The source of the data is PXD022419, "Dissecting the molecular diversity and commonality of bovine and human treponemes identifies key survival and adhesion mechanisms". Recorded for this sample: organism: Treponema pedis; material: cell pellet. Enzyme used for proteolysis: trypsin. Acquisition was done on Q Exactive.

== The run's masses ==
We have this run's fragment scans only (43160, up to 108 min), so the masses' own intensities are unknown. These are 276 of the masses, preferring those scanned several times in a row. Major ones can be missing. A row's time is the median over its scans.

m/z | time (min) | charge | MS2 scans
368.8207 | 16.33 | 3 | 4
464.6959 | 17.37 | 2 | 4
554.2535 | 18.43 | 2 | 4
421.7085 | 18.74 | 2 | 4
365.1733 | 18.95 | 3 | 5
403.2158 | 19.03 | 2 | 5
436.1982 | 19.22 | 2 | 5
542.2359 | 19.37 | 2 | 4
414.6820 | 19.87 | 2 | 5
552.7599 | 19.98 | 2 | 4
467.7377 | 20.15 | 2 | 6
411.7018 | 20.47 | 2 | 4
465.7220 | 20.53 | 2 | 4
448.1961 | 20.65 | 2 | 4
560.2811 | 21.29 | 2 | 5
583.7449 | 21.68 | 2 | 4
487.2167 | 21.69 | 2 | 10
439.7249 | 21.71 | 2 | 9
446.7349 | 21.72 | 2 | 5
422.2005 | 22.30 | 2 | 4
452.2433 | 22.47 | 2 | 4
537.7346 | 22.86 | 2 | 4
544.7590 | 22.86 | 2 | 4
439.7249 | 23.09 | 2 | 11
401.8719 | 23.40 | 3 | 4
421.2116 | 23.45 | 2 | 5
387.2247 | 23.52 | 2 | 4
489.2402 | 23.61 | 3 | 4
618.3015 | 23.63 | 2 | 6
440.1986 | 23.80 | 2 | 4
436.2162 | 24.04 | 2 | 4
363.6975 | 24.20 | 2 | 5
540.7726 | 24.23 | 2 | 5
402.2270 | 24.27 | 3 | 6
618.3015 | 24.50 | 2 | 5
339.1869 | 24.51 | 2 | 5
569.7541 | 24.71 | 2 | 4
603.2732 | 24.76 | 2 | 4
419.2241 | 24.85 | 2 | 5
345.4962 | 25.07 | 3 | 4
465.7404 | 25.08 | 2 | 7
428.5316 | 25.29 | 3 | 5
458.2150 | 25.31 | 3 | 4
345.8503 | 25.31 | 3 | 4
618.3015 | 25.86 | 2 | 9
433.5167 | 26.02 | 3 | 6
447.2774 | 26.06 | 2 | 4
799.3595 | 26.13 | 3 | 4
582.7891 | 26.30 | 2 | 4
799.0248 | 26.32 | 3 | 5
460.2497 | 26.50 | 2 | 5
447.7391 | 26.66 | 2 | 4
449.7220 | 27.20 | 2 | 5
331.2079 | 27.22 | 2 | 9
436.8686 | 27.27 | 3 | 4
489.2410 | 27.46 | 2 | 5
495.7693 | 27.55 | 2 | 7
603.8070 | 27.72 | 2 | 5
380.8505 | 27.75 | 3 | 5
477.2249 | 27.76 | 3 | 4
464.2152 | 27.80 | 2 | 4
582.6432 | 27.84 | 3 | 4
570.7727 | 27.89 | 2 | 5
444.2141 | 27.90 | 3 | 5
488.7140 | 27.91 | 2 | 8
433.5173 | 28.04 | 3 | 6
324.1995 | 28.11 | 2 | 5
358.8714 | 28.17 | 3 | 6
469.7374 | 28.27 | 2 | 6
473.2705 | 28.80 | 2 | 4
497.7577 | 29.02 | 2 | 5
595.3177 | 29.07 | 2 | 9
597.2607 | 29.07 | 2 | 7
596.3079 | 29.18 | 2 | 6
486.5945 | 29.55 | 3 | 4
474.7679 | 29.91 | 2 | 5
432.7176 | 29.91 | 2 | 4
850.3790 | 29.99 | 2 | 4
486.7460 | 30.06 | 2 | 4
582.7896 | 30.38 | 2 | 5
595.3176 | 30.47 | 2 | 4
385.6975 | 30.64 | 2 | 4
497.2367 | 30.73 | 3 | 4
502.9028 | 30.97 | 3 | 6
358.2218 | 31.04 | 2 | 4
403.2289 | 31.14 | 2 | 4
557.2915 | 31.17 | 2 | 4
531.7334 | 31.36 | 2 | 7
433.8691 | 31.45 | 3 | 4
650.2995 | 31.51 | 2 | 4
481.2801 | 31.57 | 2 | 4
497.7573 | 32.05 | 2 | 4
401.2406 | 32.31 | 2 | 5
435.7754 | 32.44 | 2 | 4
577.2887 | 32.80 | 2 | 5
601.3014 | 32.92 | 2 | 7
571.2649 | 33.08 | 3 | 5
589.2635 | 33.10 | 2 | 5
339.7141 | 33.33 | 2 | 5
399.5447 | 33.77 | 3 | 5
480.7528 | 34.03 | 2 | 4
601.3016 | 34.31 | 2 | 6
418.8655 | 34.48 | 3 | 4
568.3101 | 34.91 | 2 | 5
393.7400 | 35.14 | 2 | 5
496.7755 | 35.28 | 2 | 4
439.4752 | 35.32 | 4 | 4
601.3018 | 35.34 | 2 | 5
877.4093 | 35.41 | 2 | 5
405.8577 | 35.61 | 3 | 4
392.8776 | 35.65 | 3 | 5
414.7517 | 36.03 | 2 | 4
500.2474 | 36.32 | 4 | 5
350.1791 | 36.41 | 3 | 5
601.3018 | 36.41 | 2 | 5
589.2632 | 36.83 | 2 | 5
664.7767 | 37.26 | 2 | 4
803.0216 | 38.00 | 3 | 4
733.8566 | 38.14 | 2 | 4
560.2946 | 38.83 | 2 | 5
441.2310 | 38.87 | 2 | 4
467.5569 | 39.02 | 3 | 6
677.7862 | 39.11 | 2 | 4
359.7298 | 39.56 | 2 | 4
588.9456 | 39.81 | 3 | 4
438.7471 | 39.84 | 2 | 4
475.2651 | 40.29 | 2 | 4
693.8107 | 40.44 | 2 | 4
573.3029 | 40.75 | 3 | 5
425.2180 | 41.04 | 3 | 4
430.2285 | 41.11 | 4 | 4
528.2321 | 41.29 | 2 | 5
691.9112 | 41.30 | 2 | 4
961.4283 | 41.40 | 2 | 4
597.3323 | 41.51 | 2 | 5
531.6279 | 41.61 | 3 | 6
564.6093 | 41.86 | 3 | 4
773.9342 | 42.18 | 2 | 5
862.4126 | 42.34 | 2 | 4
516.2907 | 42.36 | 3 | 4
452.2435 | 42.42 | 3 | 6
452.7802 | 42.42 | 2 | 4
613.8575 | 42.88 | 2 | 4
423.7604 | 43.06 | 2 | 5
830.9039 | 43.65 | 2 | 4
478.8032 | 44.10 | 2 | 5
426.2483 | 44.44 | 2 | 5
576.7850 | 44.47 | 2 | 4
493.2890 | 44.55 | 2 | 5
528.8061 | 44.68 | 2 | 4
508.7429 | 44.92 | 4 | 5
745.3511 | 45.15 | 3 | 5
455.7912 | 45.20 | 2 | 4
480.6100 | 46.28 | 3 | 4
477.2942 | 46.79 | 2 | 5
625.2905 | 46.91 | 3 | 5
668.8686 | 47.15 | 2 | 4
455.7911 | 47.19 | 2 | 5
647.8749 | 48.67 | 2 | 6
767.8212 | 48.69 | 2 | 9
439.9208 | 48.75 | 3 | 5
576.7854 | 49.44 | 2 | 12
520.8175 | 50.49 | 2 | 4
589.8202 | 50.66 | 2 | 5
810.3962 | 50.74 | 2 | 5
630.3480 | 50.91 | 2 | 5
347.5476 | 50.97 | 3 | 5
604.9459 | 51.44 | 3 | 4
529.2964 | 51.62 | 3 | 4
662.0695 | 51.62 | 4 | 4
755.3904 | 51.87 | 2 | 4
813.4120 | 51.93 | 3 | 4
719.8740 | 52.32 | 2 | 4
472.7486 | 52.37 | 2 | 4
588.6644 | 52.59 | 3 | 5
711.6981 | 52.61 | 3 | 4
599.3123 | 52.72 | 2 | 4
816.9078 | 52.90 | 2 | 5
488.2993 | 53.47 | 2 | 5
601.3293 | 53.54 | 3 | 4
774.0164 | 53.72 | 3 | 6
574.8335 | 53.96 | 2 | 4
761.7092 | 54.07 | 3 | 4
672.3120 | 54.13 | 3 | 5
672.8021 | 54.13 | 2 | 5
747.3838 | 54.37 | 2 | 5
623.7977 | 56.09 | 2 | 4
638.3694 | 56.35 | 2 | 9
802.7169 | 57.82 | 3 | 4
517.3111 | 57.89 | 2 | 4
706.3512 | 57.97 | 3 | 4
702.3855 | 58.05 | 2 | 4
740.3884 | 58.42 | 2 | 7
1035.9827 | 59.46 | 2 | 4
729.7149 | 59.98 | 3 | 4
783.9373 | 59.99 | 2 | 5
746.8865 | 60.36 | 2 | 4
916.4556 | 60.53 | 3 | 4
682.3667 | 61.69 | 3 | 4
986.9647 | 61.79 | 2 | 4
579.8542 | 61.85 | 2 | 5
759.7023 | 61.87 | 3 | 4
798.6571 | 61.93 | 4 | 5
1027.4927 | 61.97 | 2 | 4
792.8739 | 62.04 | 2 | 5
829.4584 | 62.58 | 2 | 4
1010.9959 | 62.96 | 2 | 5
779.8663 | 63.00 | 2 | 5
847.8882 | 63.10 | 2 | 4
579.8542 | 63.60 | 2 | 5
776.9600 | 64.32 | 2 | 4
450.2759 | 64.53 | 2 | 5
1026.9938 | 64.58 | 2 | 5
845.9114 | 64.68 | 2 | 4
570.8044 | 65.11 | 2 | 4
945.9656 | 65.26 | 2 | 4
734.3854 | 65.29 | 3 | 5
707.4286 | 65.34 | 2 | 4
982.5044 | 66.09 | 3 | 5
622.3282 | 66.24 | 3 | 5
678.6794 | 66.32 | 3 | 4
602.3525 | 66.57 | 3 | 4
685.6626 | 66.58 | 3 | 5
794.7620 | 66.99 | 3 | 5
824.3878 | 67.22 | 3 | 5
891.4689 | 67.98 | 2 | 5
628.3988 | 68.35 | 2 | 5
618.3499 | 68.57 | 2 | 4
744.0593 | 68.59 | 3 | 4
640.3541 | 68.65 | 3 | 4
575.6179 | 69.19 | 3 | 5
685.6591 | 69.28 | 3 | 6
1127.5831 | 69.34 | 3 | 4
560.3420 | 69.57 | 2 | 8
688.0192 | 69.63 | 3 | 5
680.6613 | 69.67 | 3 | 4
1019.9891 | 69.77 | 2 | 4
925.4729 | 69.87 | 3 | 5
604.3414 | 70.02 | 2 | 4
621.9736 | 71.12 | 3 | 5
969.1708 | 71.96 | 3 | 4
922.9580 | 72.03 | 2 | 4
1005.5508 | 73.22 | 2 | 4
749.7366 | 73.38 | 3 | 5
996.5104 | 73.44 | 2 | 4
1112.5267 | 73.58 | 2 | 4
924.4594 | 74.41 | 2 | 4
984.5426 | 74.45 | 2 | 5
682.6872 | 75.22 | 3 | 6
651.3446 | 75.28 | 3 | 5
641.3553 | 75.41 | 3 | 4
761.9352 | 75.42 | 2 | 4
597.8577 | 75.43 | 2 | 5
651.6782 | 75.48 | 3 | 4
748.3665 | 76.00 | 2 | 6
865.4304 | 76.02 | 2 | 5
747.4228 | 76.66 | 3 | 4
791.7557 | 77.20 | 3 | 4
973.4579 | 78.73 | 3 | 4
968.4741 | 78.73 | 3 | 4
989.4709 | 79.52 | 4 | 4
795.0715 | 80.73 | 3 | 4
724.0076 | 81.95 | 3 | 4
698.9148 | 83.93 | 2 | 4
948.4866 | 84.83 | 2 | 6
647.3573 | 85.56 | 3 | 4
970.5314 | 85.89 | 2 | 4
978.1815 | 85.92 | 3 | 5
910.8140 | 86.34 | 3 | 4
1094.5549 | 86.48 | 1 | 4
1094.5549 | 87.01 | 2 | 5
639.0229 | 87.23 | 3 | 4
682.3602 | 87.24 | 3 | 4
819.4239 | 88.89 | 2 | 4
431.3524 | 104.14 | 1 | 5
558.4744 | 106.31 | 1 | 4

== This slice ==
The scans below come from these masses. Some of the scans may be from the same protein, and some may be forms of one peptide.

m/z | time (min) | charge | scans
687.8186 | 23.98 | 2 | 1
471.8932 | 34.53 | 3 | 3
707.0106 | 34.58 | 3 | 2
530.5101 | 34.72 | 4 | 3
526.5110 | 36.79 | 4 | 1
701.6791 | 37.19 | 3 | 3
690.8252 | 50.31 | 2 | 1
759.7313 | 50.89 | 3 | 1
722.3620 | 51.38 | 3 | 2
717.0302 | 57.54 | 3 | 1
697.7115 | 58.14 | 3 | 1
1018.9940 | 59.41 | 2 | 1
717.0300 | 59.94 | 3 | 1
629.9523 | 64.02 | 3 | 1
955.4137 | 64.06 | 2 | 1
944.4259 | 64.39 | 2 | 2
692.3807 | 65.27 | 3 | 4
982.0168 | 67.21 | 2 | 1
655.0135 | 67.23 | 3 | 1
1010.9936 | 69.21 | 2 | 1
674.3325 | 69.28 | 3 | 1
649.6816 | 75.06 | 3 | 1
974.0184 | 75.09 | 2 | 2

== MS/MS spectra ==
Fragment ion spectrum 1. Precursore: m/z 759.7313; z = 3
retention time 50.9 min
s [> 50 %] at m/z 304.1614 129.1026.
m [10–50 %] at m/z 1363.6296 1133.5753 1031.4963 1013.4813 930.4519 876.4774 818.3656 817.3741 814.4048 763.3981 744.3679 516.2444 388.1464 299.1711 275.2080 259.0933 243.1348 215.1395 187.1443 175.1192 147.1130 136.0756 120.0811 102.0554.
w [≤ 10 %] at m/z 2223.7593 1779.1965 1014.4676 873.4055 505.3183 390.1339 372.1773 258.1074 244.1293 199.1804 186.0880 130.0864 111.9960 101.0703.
Peak assignments: 147.11 (y1); 275.21 (y2); 505.32 (y4); 763.40 (y6); 876.48 (y7); 1133.58 (y9); 244.13 (b2); 817.37 (b8); 930.45 (b9); 1031.50 (b10); 516.24 (b10 2+); 129.10 (y1-H2O); 130.09 (y1-NH3); 1013.48 (b10-H2O); 1014.47 (b10-NH3); 372.18 (internal-IEE); 388.15 (internal-TGND); 390.13 (internal-EEM); 101.07 (imm. Q); 102.06 (imm. E)
Putative IDs:
* KDSVTGNDLTIEQIEEMVKK - 99%
From: Thioredoxin (trxA, S5ZZK6, Treponema pedis)

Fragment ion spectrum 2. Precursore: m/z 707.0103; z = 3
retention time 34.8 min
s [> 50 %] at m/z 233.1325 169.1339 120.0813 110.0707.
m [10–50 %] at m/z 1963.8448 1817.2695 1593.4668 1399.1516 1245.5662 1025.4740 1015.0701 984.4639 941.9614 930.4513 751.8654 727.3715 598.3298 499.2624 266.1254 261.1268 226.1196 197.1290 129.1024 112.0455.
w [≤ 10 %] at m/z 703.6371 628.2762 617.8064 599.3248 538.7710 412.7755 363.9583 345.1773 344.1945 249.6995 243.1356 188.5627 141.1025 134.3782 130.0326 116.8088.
Peak assignments: 499.26 (y4); 598.33 (y5); 727.37 (y6); 984.46 (y8); 751.87 (y12 2+); 261.13 (b2); 129.10 (y1-H2O); 344.19 (y3-H2O); 345.18 (y3-NH3); 197.13 (b2-CH4SO); 233.13 (a2); 243.14 (internal-IE); 266.13 (internal-HQ); 110.07 (imm. H); 120.08 (imm. F)
Putative IDs:
* M(ox)IELNKENFEQEVHQSK - 90%
From: Thioredoxin (trxA, S5ZZK6, Treponema pedis)

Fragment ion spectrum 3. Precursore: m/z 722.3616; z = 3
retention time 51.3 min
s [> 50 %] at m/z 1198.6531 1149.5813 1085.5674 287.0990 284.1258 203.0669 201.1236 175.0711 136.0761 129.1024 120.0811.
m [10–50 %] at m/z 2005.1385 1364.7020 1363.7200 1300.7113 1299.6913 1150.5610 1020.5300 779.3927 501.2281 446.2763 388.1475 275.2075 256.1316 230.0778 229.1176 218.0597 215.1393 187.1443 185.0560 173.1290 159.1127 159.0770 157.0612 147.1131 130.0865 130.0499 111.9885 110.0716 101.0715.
Peak assignments: 147.11 (y1); 275.21 (y2); 779.39 (y6); 1020.53 (y8); 1149.58 (y9); 1363.72 (y11); 203.07 (b2); 129.10 (y1-H2O); 130.09 (y1-NH3); 185.06 (b2-H2O); 284.13 (b3-H2O); 175.07 (a2); 287.10 (internal-GND); 388.15 (internal-TGND); 101.07 (imm. Q)
Putative IDs:
* DSVTGNDLTIEQIEEM(ox)VKK - 90%
From: Thioredoxin (trxA, S5ZZK6, Treponema pedis)

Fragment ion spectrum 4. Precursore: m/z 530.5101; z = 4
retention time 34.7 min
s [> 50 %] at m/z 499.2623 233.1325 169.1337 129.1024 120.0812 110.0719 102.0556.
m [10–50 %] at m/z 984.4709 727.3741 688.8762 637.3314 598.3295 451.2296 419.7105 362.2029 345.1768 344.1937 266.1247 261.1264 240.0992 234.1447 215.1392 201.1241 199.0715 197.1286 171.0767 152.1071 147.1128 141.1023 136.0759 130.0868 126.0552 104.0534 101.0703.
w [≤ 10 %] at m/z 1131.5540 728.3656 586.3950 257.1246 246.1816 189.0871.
The same neutral mass as scan 2, at another charge and at about the same time. Recurring here: that scan's b2, y4, y5, y6 and y8.
Peak assignments: 147.11 (y1); 234.14 (y2); 362.20 (y3); 499.26 (y4); 598.33 (y5); 727.37 (y6); 984.47 (y8); 261.13 (b2); 129.10 (y1-H2O); 130.09 (y1-NH3); 344.19 (y3-H2O); 345.18 (y3-NH3); 419.71 (y7-NH3 2+); 197.13 (b2-CH4SO); 728.37 (b6-NH3); 233.13 (a2); 266.12 (internal-HQ); 101.07 (imm. Q); 102.06 (imm. E); 104.05 (imm. M); 110.07 (imm. H); 120.08 (imm. F)
Putative IDs:
* M(ox)IELNKENFEQEVHQSK - 99%
From: Thioredoxin (trxA, S5ZZK6, Treponema pedis)

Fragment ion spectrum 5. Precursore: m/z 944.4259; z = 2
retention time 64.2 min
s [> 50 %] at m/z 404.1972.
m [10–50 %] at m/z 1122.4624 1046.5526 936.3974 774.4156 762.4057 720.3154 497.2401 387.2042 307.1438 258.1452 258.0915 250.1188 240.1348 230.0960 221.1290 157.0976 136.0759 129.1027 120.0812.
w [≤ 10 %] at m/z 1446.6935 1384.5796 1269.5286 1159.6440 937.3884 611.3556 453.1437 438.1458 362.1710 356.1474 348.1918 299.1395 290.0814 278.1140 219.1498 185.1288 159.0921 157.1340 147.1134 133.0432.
Peak assignments: 147.11 (y1); 307.14 (y2); 404.20 (y3); 720.32 (y6); 936.40 (y8); 1122.46 (y9); 1269.53 (y10); 1384.58 (y11); 157.10 (b2); 258.15 (b3); 240.13 (b3-H2O); 387.20 (b4-H2O); 129.10 (a2); 230.10 (internal-PC(cam)-CO); 258.09 (internal-PC(cam)); 348.19 (internal-VTF); 362.17 (internal-FVD); 120.08 (imm. F); 133.04 (imm. C(cam)); 159.09 (imm. W)
Putative IDs:
* GVTFVDFWSEGC(cam)VPC(cam)K - 99%
From: Thioredoxin (trxA, S5ZZK6, Treponema pedis)

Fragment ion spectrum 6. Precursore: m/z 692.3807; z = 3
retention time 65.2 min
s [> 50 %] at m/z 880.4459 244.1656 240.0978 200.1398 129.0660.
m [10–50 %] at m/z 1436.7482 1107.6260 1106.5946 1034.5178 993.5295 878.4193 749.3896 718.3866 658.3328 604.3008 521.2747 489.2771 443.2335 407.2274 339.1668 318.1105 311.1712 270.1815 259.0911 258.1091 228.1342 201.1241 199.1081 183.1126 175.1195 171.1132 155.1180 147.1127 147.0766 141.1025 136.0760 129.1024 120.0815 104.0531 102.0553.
Peak assignments: 147.11 (y1); 489.28 (y4); 604.30 (y5); 880.45 (y7); 993.53 (y8); 718.39 (y12 2+); 258.11 (b2); 129.10 (y1-H2O); 240.10 (b2-H2O); 339.17 (b3-H2O); 102.06 (a1); 270.18 (internal-VLG); 443.23 (internal-LPTM); 104.05 (imm. M); 136.08 (imm. Y)
Putative IDs:
* EQVLGLPTMLIYIDGERK - 90%
From: Thioredoxin (trxA, S5ZZK6, Treponema pedis)
Likely co-fragmented peptide: NITTIDMALAGVEEVNYPK (3+, m/z 693.36): 228.13 (b2); 244.17 (y2); 407.23 (y3); 521.27 (y4); 878.42 (y7); 1034.52 (y9)

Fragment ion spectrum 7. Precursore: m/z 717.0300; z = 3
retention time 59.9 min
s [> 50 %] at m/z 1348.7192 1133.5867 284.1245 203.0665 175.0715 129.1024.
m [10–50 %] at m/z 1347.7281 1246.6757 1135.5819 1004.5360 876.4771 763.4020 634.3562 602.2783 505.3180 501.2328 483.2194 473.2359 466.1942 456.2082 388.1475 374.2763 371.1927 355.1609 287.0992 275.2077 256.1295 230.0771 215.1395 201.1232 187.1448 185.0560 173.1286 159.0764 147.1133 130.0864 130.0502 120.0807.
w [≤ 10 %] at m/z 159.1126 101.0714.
Relative to scan 3, the neutral mass is about 15.99 Da lighter. Shared peaks include that scan's b2, y1 and y2. Moved by the same mass: scan 3's y6 to 763.40, y8 to 1004.54, y9 to 1133.59, y11 to 1347.73.
Peak assignments: 147.11 (y1); 275.21 (y2); 374.28 (y3); 505.32 (y4); 634.36 (y5); 763.40 (y6); 876.48 (y7); 1004.54 (y8); 1133.59 (y9); 1246.68 (y10); 1347.73 (y11); 203.07 (b2); 129.10 (y1-H2O); 130.09 (y1-NH3); 185.06 (b2-H2O); 284.12 (b3-H2O); 175.07 (a2); 159.08 (internal-TG); 173.13 (internal-VT-CO); 187.14 (internal-LT-CO); 201.12 (internal-VT); 215.14 (internal-LT); 230.08 (internal-ND); 287.10 (internal-GND); 371.19 (internal-IEQ); 388.15 (internal-TGND); 101.07 (imm. Q)
Putative IDs:
* DSVTGNDLTIEQIEEMVKK - 99%
From: Thioredoxin (trxA, S5ZZK6, Treponema pedis)

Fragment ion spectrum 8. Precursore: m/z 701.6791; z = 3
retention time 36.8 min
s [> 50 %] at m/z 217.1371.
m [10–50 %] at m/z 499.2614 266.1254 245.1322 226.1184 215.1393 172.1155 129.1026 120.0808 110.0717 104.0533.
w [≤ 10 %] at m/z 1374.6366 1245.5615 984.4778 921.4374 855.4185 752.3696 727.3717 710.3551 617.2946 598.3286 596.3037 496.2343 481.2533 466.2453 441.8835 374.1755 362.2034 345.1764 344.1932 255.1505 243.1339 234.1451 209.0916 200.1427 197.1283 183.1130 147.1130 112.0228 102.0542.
Relative to scan 2, the neutral mass is about 15.99 Da lighter. Shared peaks include scan 2's y4, y5, y6 and y8. Moved by the same mass: scan 2's b2 to 245.13.
Peak assignments: 147.11 (y1); 234.15 (y2); 362.20 (y3); 499.26 (y4); 598.33 (y5); 727.37 (y6); 855.42 (y7); 984.48 (y8); 1374.64 (y11); 245.13 (b2); 374.18 (b3); 129.10 (y1-H2O); 344.19 (y3-H2O); 345.18 (y3-NH3); 481.25 (y4-H2O); 710.36 (y6-NH3); 921.44 (y15-NH3 2+); 217.14 (a2); 215.14 (internal-IE-CO); 243.13 (internal-IE); 266.13 (internal-HQ); 102.05 (imm. E); 104.05 (imm. M); 110.07 (imm. H); 120.08 (imm. F)
Putative IDs:
* MIELNKENFEQEVHQSK - 99%
From: Thioredoxin (trxA, S5ZZK6, Treponema pedis)

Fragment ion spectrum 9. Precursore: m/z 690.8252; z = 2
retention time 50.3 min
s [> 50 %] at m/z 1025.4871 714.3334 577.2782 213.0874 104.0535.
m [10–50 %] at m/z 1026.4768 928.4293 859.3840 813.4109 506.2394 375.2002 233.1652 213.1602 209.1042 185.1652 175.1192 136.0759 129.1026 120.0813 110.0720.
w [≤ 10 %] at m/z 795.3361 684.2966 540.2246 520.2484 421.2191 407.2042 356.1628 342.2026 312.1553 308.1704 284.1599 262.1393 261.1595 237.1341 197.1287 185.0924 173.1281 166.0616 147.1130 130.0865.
Peak assignments: 175.12 (y1); 375.20 (y3); 506.24 (y4); 577.28 (y5); 714.33 (y6); 813.41 (y7); 407.20 (y7 2+); 928.43 (y8); 1025.49 (y9); 356.16 (b3); 197.13 (a2); 185.09 (internal-PD-CO); 209.10 (internal-HA); 213.09 (internal-PD); 237.13 (internal-VH); 308.17 (internal-VHA); 312.16 (internal-PDV); 520.25 (internal-PDVHA); 104.05 (imm. M); 110.07 (imm. H)
Putative IDs:
* (pyro)-QLMPDVHAMAER - 99%
From: Thioredoxin (trxA, S5ZZK6, Treponema pedis)

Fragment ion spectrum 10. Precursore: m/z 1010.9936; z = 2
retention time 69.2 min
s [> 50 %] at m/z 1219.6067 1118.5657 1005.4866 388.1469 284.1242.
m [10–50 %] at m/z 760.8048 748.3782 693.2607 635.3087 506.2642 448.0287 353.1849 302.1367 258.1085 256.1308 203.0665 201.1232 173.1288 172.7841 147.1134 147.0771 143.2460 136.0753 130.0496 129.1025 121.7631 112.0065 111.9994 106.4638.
Relative to scan 7, the neutral mass is about 128.10 Da lighter. The peaks in common include scan 7's b2 and y1. Moved by the same mass: that scan's y5 to 506.26 (y4 here), y6 to 635.31 (y5 here), y7 to 748.38 (y6 here), y9 to 1005.49 (y8 here), y10 to 1118.57 (y9 here).
Peak assignments: 147.11 (y1); 506.26 (y4); 635.31 (y5); 748.38 (y6); 1005.49 (y8); 1118.57 (y9); 1219.61 (y10); 203.07 (b2); 302.14 (b3); 129.10 (y1-H2O); 284.12 (b3-H2O); 173.13 (internal-VT-CO); 201.12 (internal-VT); 258.11 (internal-EQ); 388.15 (internal-TGND)
Putative IDs:
* DSVTGNDLTIEQIEEMVK - 99%
From: Thioredoxin (trxA, S5ZZK6, Treponema pedis)

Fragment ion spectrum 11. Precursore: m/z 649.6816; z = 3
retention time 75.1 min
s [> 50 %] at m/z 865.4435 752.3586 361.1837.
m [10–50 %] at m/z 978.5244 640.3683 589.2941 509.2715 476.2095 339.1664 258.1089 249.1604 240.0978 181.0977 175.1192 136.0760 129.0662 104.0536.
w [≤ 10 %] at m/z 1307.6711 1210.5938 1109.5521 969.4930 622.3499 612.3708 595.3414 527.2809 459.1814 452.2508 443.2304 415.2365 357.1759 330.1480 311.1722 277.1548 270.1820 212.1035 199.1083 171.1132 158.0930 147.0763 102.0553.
Compared with scan 6, the neutral mass is about 128.10 Da lighter. Shared peaks include that scan's b2. Moved by the same mass: scan 6's y4 to 361.18 (y3 here), y5 to 476.21 (y4 here), y7 to 752.36 (y6 here), y8 to 865.44 (y7 here).
Peak assignments: 175.12 (y1); 361.18 (y3); 181.10 (y3 2+); 476.21 (y4); 589.29 (y5); 752.36 (y6); 865.44 (y7); 978.52 (y8); 1109.55 (y9); 1307.67 (y11); 258.11 (b2); 357.18 (b3); 527.28 (b5); 640.37 (b6); 158.09 (y1-NH3); 459.18 (y4-NH3); 240.10 (b2-H2O); 339.17 (b3-H2O); 452.25 (b4-H2O); 509.27 (b5-H2O); 622.35 (b6-H2O); 102.06 (a1); 612.37 (a6); 171.11 (internal-LG); 199.11 (internal-PT); 249.16 (internal-IY-CO); 270.18 (internal-VLG); 277.15 (internal-IY); 330.15 (internal-PTM); 443.23 (internal-LPTM); 104.05 (imm. M); 136.08 (imm. Y)
Putative IDs:
* EQVLGLPTMLIYIDGER - 99%
From: Thioredoxin (trxA, S5ZZK6, Treponema pedis)

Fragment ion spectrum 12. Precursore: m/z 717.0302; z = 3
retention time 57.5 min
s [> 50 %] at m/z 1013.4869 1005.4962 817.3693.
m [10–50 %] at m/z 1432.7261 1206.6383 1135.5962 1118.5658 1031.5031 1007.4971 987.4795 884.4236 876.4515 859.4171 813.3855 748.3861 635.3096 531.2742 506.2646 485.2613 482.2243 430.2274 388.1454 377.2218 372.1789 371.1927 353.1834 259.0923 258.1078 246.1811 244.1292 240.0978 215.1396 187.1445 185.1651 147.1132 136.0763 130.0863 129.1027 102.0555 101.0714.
Compared with scan 10, the neutral mass is about 128.10 Da heavier. Shared peaks include that scan's y1, y4, y5, y6, y8 and y9. Shifted by that mass: scan 10's b3 to 430.23 (b4 here).
Peak assignments: 147.11 (y1); 246.18 (y2); 377.22 (y3); 506.26 (y4); 635.31 (y5); 748.39 (y6); 876.45 (y7); 1005.50 (y8); 1118.57 (y9); 244.13 (b2); 430.23 (b4); 531.27 (b5); 817.37 (b8); 1031.50 (b10); 129.10 (y1-H2O); 130.09 (y1-NH3); 859.42 (y7-NH3); 987.48 (y8-H2O); 1013.49 (b10-H2O); 187.14 (internal-LT-CO); 215.14 (internal-LT); 240.10 (internal-EQ-H2O); 258.11 (internal-EQ); 259.09 (internal-EE); 353.18 (internal-IEQ-H2O); 371.19 (internal-IEQ); 372.18 (internal-IEE); 388.15 (internal-TGND); 101.07 (imm. Q); 102.06 (imm. E)
Putative IDs:
* KDSVTGNDLTIEQIEEMVK - 99%
From: Thioredoxin (trxA, S5ZZK6, Treponema pedis)

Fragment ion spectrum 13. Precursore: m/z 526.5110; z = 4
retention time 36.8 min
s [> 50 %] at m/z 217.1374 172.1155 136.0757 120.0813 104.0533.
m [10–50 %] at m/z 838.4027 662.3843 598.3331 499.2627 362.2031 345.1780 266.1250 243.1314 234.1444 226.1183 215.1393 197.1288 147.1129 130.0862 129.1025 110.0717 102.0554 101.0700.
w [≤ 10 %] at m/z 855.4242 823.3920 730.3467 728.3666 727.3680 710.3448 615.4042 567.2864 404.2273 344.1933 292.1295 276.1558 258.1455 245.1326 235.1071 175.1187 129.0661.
The same neutral mass as scan 8, at another charge and at about the same time. Shared peaks include that scan's b2, y1, y2, y3, y4, y5, y6 and y7.
Peak assignments: 147.11 (y1); 234.14 (y2); 362.20 (y3); 499.26 (y4); 598.33 (y5); 727.37 (y6); 243.13 (y6 3+); 855.42 (y7); 245.13 (b2); 129.10 (y1-H2O); 130.09 (y1-NH3); 344.19 (y3-H2O); 345.18 (y3-NH3); 710.34 (y6-NH3); 838.40 (y7-NH3); 217.14 (a2); 258.15 (internal-KE); 266.13 (internal-HQ); 101.07 (imm. Q); 102.06 (imm. E); 104.05 (imm. M); 110.07 (imm. H); 120.08 (imm. F)
Putative IDs:
* MIELNKENFEQEVHQSK - 99%
From: Thioredoxin (trxA, S5ZZK6, Treponema pedis)

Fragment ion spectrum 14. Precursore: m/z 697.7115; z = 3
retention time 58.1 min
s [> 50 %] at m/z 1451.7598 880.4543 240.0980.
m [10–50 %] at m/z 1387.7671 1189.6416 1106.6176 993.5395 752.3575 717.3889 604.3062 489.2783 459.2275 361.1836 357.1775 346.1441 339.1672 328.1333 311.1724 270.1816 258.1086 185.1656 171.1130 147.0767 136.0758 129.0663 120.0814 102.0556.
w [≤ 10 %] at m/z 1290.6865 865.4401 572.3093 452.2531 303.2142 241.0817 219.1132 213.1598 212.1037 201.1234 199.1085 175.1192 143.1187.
Compared with scan 6, this peptide measures about 15.99 Da heavier. Shared peaks include that scan's b2, y4, y5, y7 and y8.
Peak assignments: 303.21 (y2); 489.28 (y4); 604.31 (y5); 717.39 (y6); 880.45 (y7); 993.54 (y8); 1106.62 (y9); 1451.76 (y12); 258.11 (b2); 357.18 (b3); 1387.77 (y12-CH4SO); 240.10 (b2-H2O); 241.08 (b2-NH3); 339.17 (b3-H2O); 452.25 (b4-H2O); 102.06 (a1); 143.12 (internal-LG-CO); 171.11 (internal-LG); 185.17 (internal-VL-CO); 199.11 (internal-PT); 213.16 (internal-VL); 270.18 (internal-VLG); 328.13 (internal-PTM(ox)-H2O); 346.14 (internal-PTM(ox)); 459.23 (internal-LPTM(ox)); 572.31 (internal-PTM(ox)LI); 136.08 (imm. Y)
Putative IDs:
* EQVLGLPTM(ox)LIYIDGERK - 99%
From: Thioredoxin (trxA, S5ZZK6, Treponema pedis)

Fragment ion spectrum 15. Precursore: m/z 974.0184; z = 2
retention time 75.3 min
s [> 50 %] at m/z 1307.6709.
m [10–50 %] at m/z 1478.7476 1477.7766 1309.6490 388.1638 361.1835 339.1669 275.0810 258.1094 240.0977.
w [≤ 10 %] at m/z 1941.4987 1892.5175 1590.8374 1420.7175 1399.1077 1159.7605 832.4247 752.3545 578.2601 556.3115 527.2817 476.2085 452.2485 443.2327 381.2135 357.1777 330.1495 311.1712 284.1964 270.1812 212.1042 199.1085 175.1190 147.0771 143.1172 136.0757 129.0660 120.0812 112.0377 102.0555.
Same neutral mass as scan 11, at another charge and at about the same time. The peaks in common include scan 11's b2, b3, b5, y1, y3, y4, y6 and y11.
Peak assignments: 175.12 (y1); 361.18 (y3); 476.21 (y4); 752.35 (y6); 1307.67 (y11); 1477.78 (y13); 1590.84 (y14); 258.11 (b2); 357.18 (b3); 527.28 (b5); 240.10 (b2-H2O); 339.17 (b3-H2O); 452.25 (b4-H2O); 102.06 (a1); 199.11 (internal-PT); 270.18 (internal-VLG); 284.20 (internal-LGL); 330.15 (internal-PTM); 443.23 (internal-LPTM); 136.08 (imm. Y)
Putative IDs:
* EQVLGLPTMLIYIDGER - 99%
From: Thioredoxin (trxA, S5ZZK6, Treponema pedis)

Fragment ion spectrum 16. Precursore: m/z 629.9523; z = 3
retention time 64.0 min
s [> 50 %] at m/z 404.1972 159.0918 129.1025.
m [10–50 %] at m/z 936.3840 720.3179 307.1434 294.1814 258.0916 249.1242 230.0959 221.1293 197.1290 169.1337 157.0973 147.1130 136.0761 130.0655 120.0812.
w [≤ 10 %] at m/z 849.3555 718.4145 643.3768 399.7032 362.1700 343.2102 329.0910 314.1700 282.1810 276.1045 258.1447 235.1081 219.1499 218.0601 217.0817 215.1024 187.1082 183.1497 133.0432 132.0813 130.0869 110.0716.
The same neutral mass as scan 5, at another charge and at about the same time. Recurring here: that scan's b2, b3, y1, y2, y3, y6 and y8.
Peak assignments: 147.11 (y1); 307.14 (y2); 404.20 (y3); 720.32 (y6); 849.36 (y7); 936.38 (y8); 157.10 (b2); 258.14 (b3); 130.09 (y1-NH3); 129.10 (a2); 169.13 (internal-VP-CO); 187.11 (internal-VD-CO); 197.13 (internal-VP); 215.10 (internal-VD); 217.08 (internal-SE); 218.06 (internal-GC(cam)); 221.13 (internal-TF-CO); 230.10 (internal-PC(cam)-CO); 249.12 (internal-TF); 258.09 (internal-PC(cam)); 362.17 (internal-FVD); 120.08 (imm. F); 133.04 (imm. C(cam)); 159.09 (imm. W)
Putative IDs:
* GVTFVDFWSEGC(cam)VPC(cam)K - 99%
From: Thioredoxin (trxA, S5ZZK6, Treponema pedis)

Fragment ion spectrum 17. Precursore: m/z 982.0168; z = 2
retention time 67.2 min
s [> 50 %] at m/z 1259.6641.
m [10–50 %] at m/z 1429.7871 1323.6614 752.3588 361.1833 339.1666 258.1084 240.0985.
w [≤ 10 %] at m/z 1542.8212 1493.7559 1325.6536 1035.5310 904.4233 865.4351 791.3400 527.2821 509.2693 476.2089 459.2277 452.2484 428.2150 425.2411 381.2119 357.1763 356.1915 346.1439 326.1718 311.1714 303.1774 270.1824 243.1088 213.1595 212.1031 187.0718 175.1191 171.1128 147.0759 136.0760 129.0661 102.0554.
Against scan 11, the neutral mass is about 16.00 Da heavier. Shared peaks include that scan's b2, b3, b5, y1, y3, y4, y6 and y7. Moved by the same mass: scan 11's y11 to 1323.66.
Peak assignments: 175.12 (y1); 361.18 (y3); 476.21 (y4); 752.36 (y6); 865.44 (y7); 1323.66 (y11); 1493.76 (y13); 258.11 (b2); 357.18 (b3); 527.28 (b5); 1259.66 (y11-CH4SO); 240.10 (b2-H2O); 339.17 (b3-H2O); 452.25 (b4-H2O); 509.27 (b5-H2O); 102.06 (a1); 171.11 (internal-LG); 187.07 (internal-GE); 213.16 (internal-VL); 270.18 (internal-VLG); 346.14 (internal-PTM(ox)); 459.23 (internal-LPTM(ox)); 136.08 (imm. Y)
Putative IDs:
* EQVLGLPTM(ox)LIYIDGER - 99%
From: Thioredoxin (trxA, S5ZZK6, Treponema pedis)

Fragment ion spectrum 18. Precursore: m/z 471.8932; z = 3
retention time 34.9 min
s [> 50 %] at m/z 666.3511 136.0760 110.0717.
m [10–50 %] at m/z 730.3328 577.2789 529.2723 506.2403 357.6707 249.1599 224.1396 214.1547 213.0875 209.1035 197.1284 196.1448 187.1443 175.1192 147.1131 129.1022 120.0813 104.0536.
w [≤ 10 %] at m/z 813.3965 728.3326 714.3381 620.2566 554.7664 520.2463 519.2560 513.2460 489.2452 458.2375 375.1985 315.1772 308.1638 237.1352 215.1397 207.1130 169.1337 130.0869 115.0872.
Relative to scan 9, the neutral mass is about 33.02 Da heavier. Shared peaks include that scan's y1, y3, y4, y5, y6 and y7.
Peak assignments: 175.12 (y1); 375.20 (y3); 506.24 (y4); 577.28 (y5); 714.34 (y6); 357.67 (y6 2+); 813.40 (y7); 513.25 (y9 2+); 520.25 (b9 2+); 224.14 (b2-H2O); 214.15 (a2); 209.10 (internal-HA); 213.09 (internal-PD); 237.14 (internal-VH); 104.05 (imm. M); 110.07 (imm. H)
Putative IDs:
* QLM(ox)PDVHAMAER - 99%
From: Thioredoxin (trxA, S5ZZK6, Treponema pedis)

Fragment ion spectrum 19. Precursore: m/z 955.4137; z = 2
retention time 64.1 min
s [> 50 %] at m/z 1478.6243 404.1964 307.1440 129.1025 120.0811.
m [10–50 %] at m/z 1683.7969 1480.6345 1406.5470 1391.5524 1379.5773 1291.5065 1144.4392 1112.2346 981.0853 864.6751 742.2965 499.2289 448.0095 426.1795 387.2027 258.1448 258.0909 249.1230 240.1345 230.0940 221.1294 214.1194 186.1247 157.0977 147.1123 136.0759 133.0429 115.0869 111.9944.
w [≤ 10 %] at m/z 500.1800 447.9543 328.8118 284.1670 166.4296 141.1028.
Against scan 5, this peptide measures about 21.98 Da heavier. The peaks in common include that scan's b2, b3, y1, y2 and y3. Moved by the same mass: scan 5's y9 to 1144.44, y10 to 1291.51, y11 to 1406.55.
Peak assignments: 147.11 (y1); 307.14 (y2); 404.20 (y3); 1144.44 (y9); 1291.51 (y10); 1406.55 (y11); 157.10 (b2); 258.14 (b3); 240.13 (b3-H2O); 387.20 (b4-H2O); 129.10 (a2); 221.13 (internal-TF-CO); 230.09 (internal-PC(cam)-CO); 249.12 (internal-TF); 258.09 (internal-PC(cam)); 120.08 (imm. F); 133.04 (imm. C(cam))
Putative IDs:
* GVTFVDFWSEGC(cam)VPC(cam)K + a sodium ion in place of a proton (+21.982 Da) (site open) - 90%
From: Thioredoxin (trxA, S5ZZK6, Treponema pedis)

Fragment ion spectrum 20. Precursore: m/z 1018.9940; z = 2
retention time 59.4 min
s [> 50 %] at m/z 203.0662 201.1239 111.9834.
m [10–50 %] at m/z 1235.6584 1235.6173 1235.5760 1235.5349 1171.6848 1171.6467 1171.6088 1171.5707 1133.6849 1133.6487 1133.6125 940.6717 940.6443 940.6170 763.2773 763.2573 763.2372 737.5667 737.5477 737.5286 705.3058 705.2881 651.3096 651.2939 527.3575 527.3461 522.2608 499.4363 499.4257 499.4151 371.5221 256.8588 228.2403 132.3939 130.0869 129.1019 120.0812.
Compared with scan 10, this peptide measures about 16.00 Da heavier. Recurring here: that scan's b2. Moved by the same mass: that scan's y4 to 522.26, y5 to 651.31, y10 to 1235.62.
Peak assignments: 522.26 (y4); 651.31 (y5); 1235.62 (y10); 203.07 (b2); 129.10 (y1-H2O); 130.09 (y1-NH3)
Putative IDs:
* DSVTGNDLTIEQIEEM(ox)VK - 60%
* anything else - 40%
From: Thioredoxin (trxA, S5ZZK6, Treponema pedis), if the peptide is right

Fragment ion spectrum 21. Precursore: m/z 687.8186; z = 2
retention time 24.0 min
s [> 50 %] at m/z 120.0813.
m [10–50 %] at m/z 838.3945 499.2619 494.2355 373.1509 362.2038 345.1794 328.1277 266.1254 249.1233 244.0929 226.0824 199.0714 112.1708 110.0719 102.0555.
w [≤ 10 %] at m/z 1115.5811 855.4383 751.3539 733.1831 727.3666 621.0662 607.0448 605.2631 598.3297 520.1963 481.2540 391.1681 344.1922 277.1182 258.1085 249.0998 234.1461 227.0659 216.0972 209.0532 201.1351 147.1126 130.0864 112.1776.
Compared with scan 13, this peptide measures about 728.39 Da lighter. Recurring here: scan 13's y1, y2, y3, y4, y5, y6 and y7.
Peak assignments: 147.11 (y1); 234.15 (y2); 362.20 (y3); 499.26 (y4); 598.33 (y5); 727.37 (y6); 855.44 (y7); 244.09 (b2); 391.17 (b3); 520.20 (b4); 130.09 (y1-NH3); 344.19 (y3-H2O); 345.18 (y3-NH3); 481.25 (y4-H2O); 838.39 (y7-NH3); 226.08 (b2-H2O); 227.07 (b2-NH3); 373.15 (b3-H2O); 102.06 (a1); 216.10 (a2); 249.12 (internal-FE-CO); 258.11 (internal-EQ); 266.13 (internal-HQ); 277.12 (internal-FE); 494.24 (internal-QEVH); 110.07 (imm. H); 120.08 (imm. F)
Putative IDs:
* ENFEQEVHQSK - 99%
From: Thioredoxin (trxA, S5ZZK6, Treponema pedis)

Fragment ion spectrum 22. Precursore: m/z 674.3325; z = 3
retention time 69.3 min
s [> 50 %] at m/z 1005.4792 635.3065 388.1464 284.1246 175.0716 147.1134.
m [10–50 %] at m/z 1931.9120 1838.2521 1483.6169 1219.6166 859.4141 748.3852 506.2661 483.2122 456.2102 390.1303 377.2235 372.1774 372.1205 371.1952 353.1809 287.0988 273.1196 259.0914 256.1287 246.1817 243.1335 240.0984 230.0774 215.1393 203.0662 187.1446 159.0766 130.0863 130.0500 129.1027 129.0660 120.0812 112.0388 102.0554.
Same neutral mass as scan 10, at another charge and at about the same time. Recurring here: that scan's b2, y1, y4, y5, y6, y8 and y10.
Peak assignments: 147.11 (y1); 246.18 (y2); 377.22 (y3); 506.27 (y4); 635.31 (y5); 748.39 (y6); 1005.48 (y8); 1219.62 (y10); 203.07 (b2); 129.10 (y1-H2O); 130.09 (y1-NH3); 859.41 (y7-NH3); 284.12 (b3-H2O); 175.07 (a2); 159.08 (internal-TG); 187.14 (internal-LT-CO); 215.14 (internal-LT); 230.08 (internal-ND); 243.13 (internal-IE); 259.09 (internal-EE); 273.12 (internal-TGN); 287.10 (internal-GND); 353.18 (internal-IEQ-H2O); 371.20 (internal-IEQ); 372.12 (internal-EEM-H2O); 372.18 (internal-IEE); 388.15 (internal-TGND); 390.13 (internal-EEM); 102.06 (imm. E)
Putative IDs:
* DSVTGNDLTIEQIEEMVK - 99%
From: Thioredoxin (trxA, S5ZZK6, Treponema pedis)

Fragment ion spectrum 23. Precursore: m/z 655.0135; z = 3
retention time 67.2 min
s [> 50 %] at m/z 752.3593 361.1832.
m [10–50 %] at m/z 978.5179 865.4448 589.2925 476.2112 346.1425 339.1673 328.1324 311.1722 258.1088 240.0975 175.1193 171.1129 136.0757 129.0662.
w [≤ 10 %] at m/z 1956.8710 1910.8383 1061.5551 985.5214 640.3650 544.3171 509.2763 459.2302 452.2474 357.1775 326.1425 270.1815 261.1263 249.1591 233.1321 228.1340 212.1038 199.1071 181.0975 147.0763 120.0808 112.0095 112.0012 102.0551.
The same neutral mass as scan 17, in a different charge state and at about the same time. The peaks in common include scan 17's b2, b3, y1, y3, y4, y6 and y7.
Peak assignments: 175.12 (y1); 361.18 (y3); 181.10 (y3 2+); 476.21 (y4); 589.29 (y5); 752.36 (y6); 865.44 (y7); 978.52 (y8); 258.11 (b2); 357.18 (b3); 640.37 (b6); 240.10 (b2-H2O); 339.17 (b3-H2O); 452.25 (b4-H2O); 509.28 (b5-H2O); 102.06 (a1); 171.11 (internal-LG); 199.11 (internal-PT); 228.13 (internal-QV); 233.13 (internal-M(ox)L-CO); 261.13 (internal-M(ox)L); 270.18 (internal-VLG); 328.13 (internal-PTM(ox)-H2O); 346.14 (internal-PTM(ox)); 459.23 (internal-LPTM(ox)); 136.08 (imm. Y)
Putative IDs:
* EQVLGLPTM(ox)LIYIDGER - 99%
From: Thioredoxin (trxA, S5ZZK6, Treponema pedis)

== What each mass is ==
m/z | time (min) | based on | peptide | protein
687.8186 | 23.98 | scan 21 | ENFEQEVHQSK | trxA
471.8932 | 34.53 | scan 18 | QLM(ox)PDVHAMAER | trxA
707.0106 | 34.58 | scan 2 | M(ox)IELNKENFEQEVHQSK | trxA
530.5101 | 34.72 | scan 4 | M(ox)IELNKENFEQEVHQSK | trxA
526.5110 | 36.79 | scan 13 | MIELNKENFEQEVHQSK | trxA
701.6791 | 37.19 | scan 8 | MIELNKENFEQEVHQSK | trxA
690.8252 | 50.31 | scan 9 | (pyro)-QLMPDVHAMAER | trxA
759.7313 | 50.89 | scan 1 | KDSVTGNDLTIEQIEEMVKK | trxA
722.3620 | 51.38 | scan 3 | DSVTGNDLTIEQIEEM(ox)VKK | trxA
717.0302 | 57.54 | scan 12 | KDSVTGNDLTIEQIEEMVK | trxA
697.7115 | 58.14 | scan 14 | EQVLGLPTM(ox)LIYIDGERK | trxA
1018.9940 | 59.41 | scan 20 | DSVTGNDLTIEQIEEM(ox)VK (uncertain) | trxA, if the peptide is right
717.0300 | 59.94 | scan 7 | DSVTGNDLTIEQIEEMVKK | trxA
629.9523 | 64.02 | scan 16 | GVTFVDFWSEGC(cam)VPC(cam)K | trxA
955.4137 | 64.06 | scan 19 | GVTFVDFWSEGC(cam)VPC(cam)K + a sodium ion in place of a proton (+21.982 Da) (site open) | trxA
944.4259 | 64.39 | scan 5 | GVTFVDFWSEGC(cam)VPC(cam)K | trxA
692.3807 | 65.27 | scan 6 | EQVLGLPTMLIYIDGERK | trxA
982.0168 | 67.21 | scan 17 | EQVLGLPTM(ox)LIYIDGER | trxA
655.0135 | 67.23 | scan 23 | EQVLGLPTM(ox)LIYIDGER | trxA
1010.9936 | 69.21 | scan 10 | DSVTGNDLTIEQIEEMVK | trxA
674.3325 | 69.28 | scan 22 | DSVTGNDLTIEQIEEMVK | trxA
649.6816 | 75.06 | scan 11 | EQVLGLPTMLIYIDGER | trxA
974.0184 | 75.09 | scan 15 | EQVLGLPTMLIYIDGER | trxA

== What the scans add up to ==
- Scans 1, 2, 3, 4, 5, 6, 7, 8, 9, 10, 11, 12, 13, 14, 15, 16, 17, 18, 19, 21, 22 and 23: 10 peptides of Thioredoxin (trxA, S5ZZK6, Treponema pedis). These scans cover residues 1-45 and 67-103 of its 105 residues. Scan 20 may belong here too.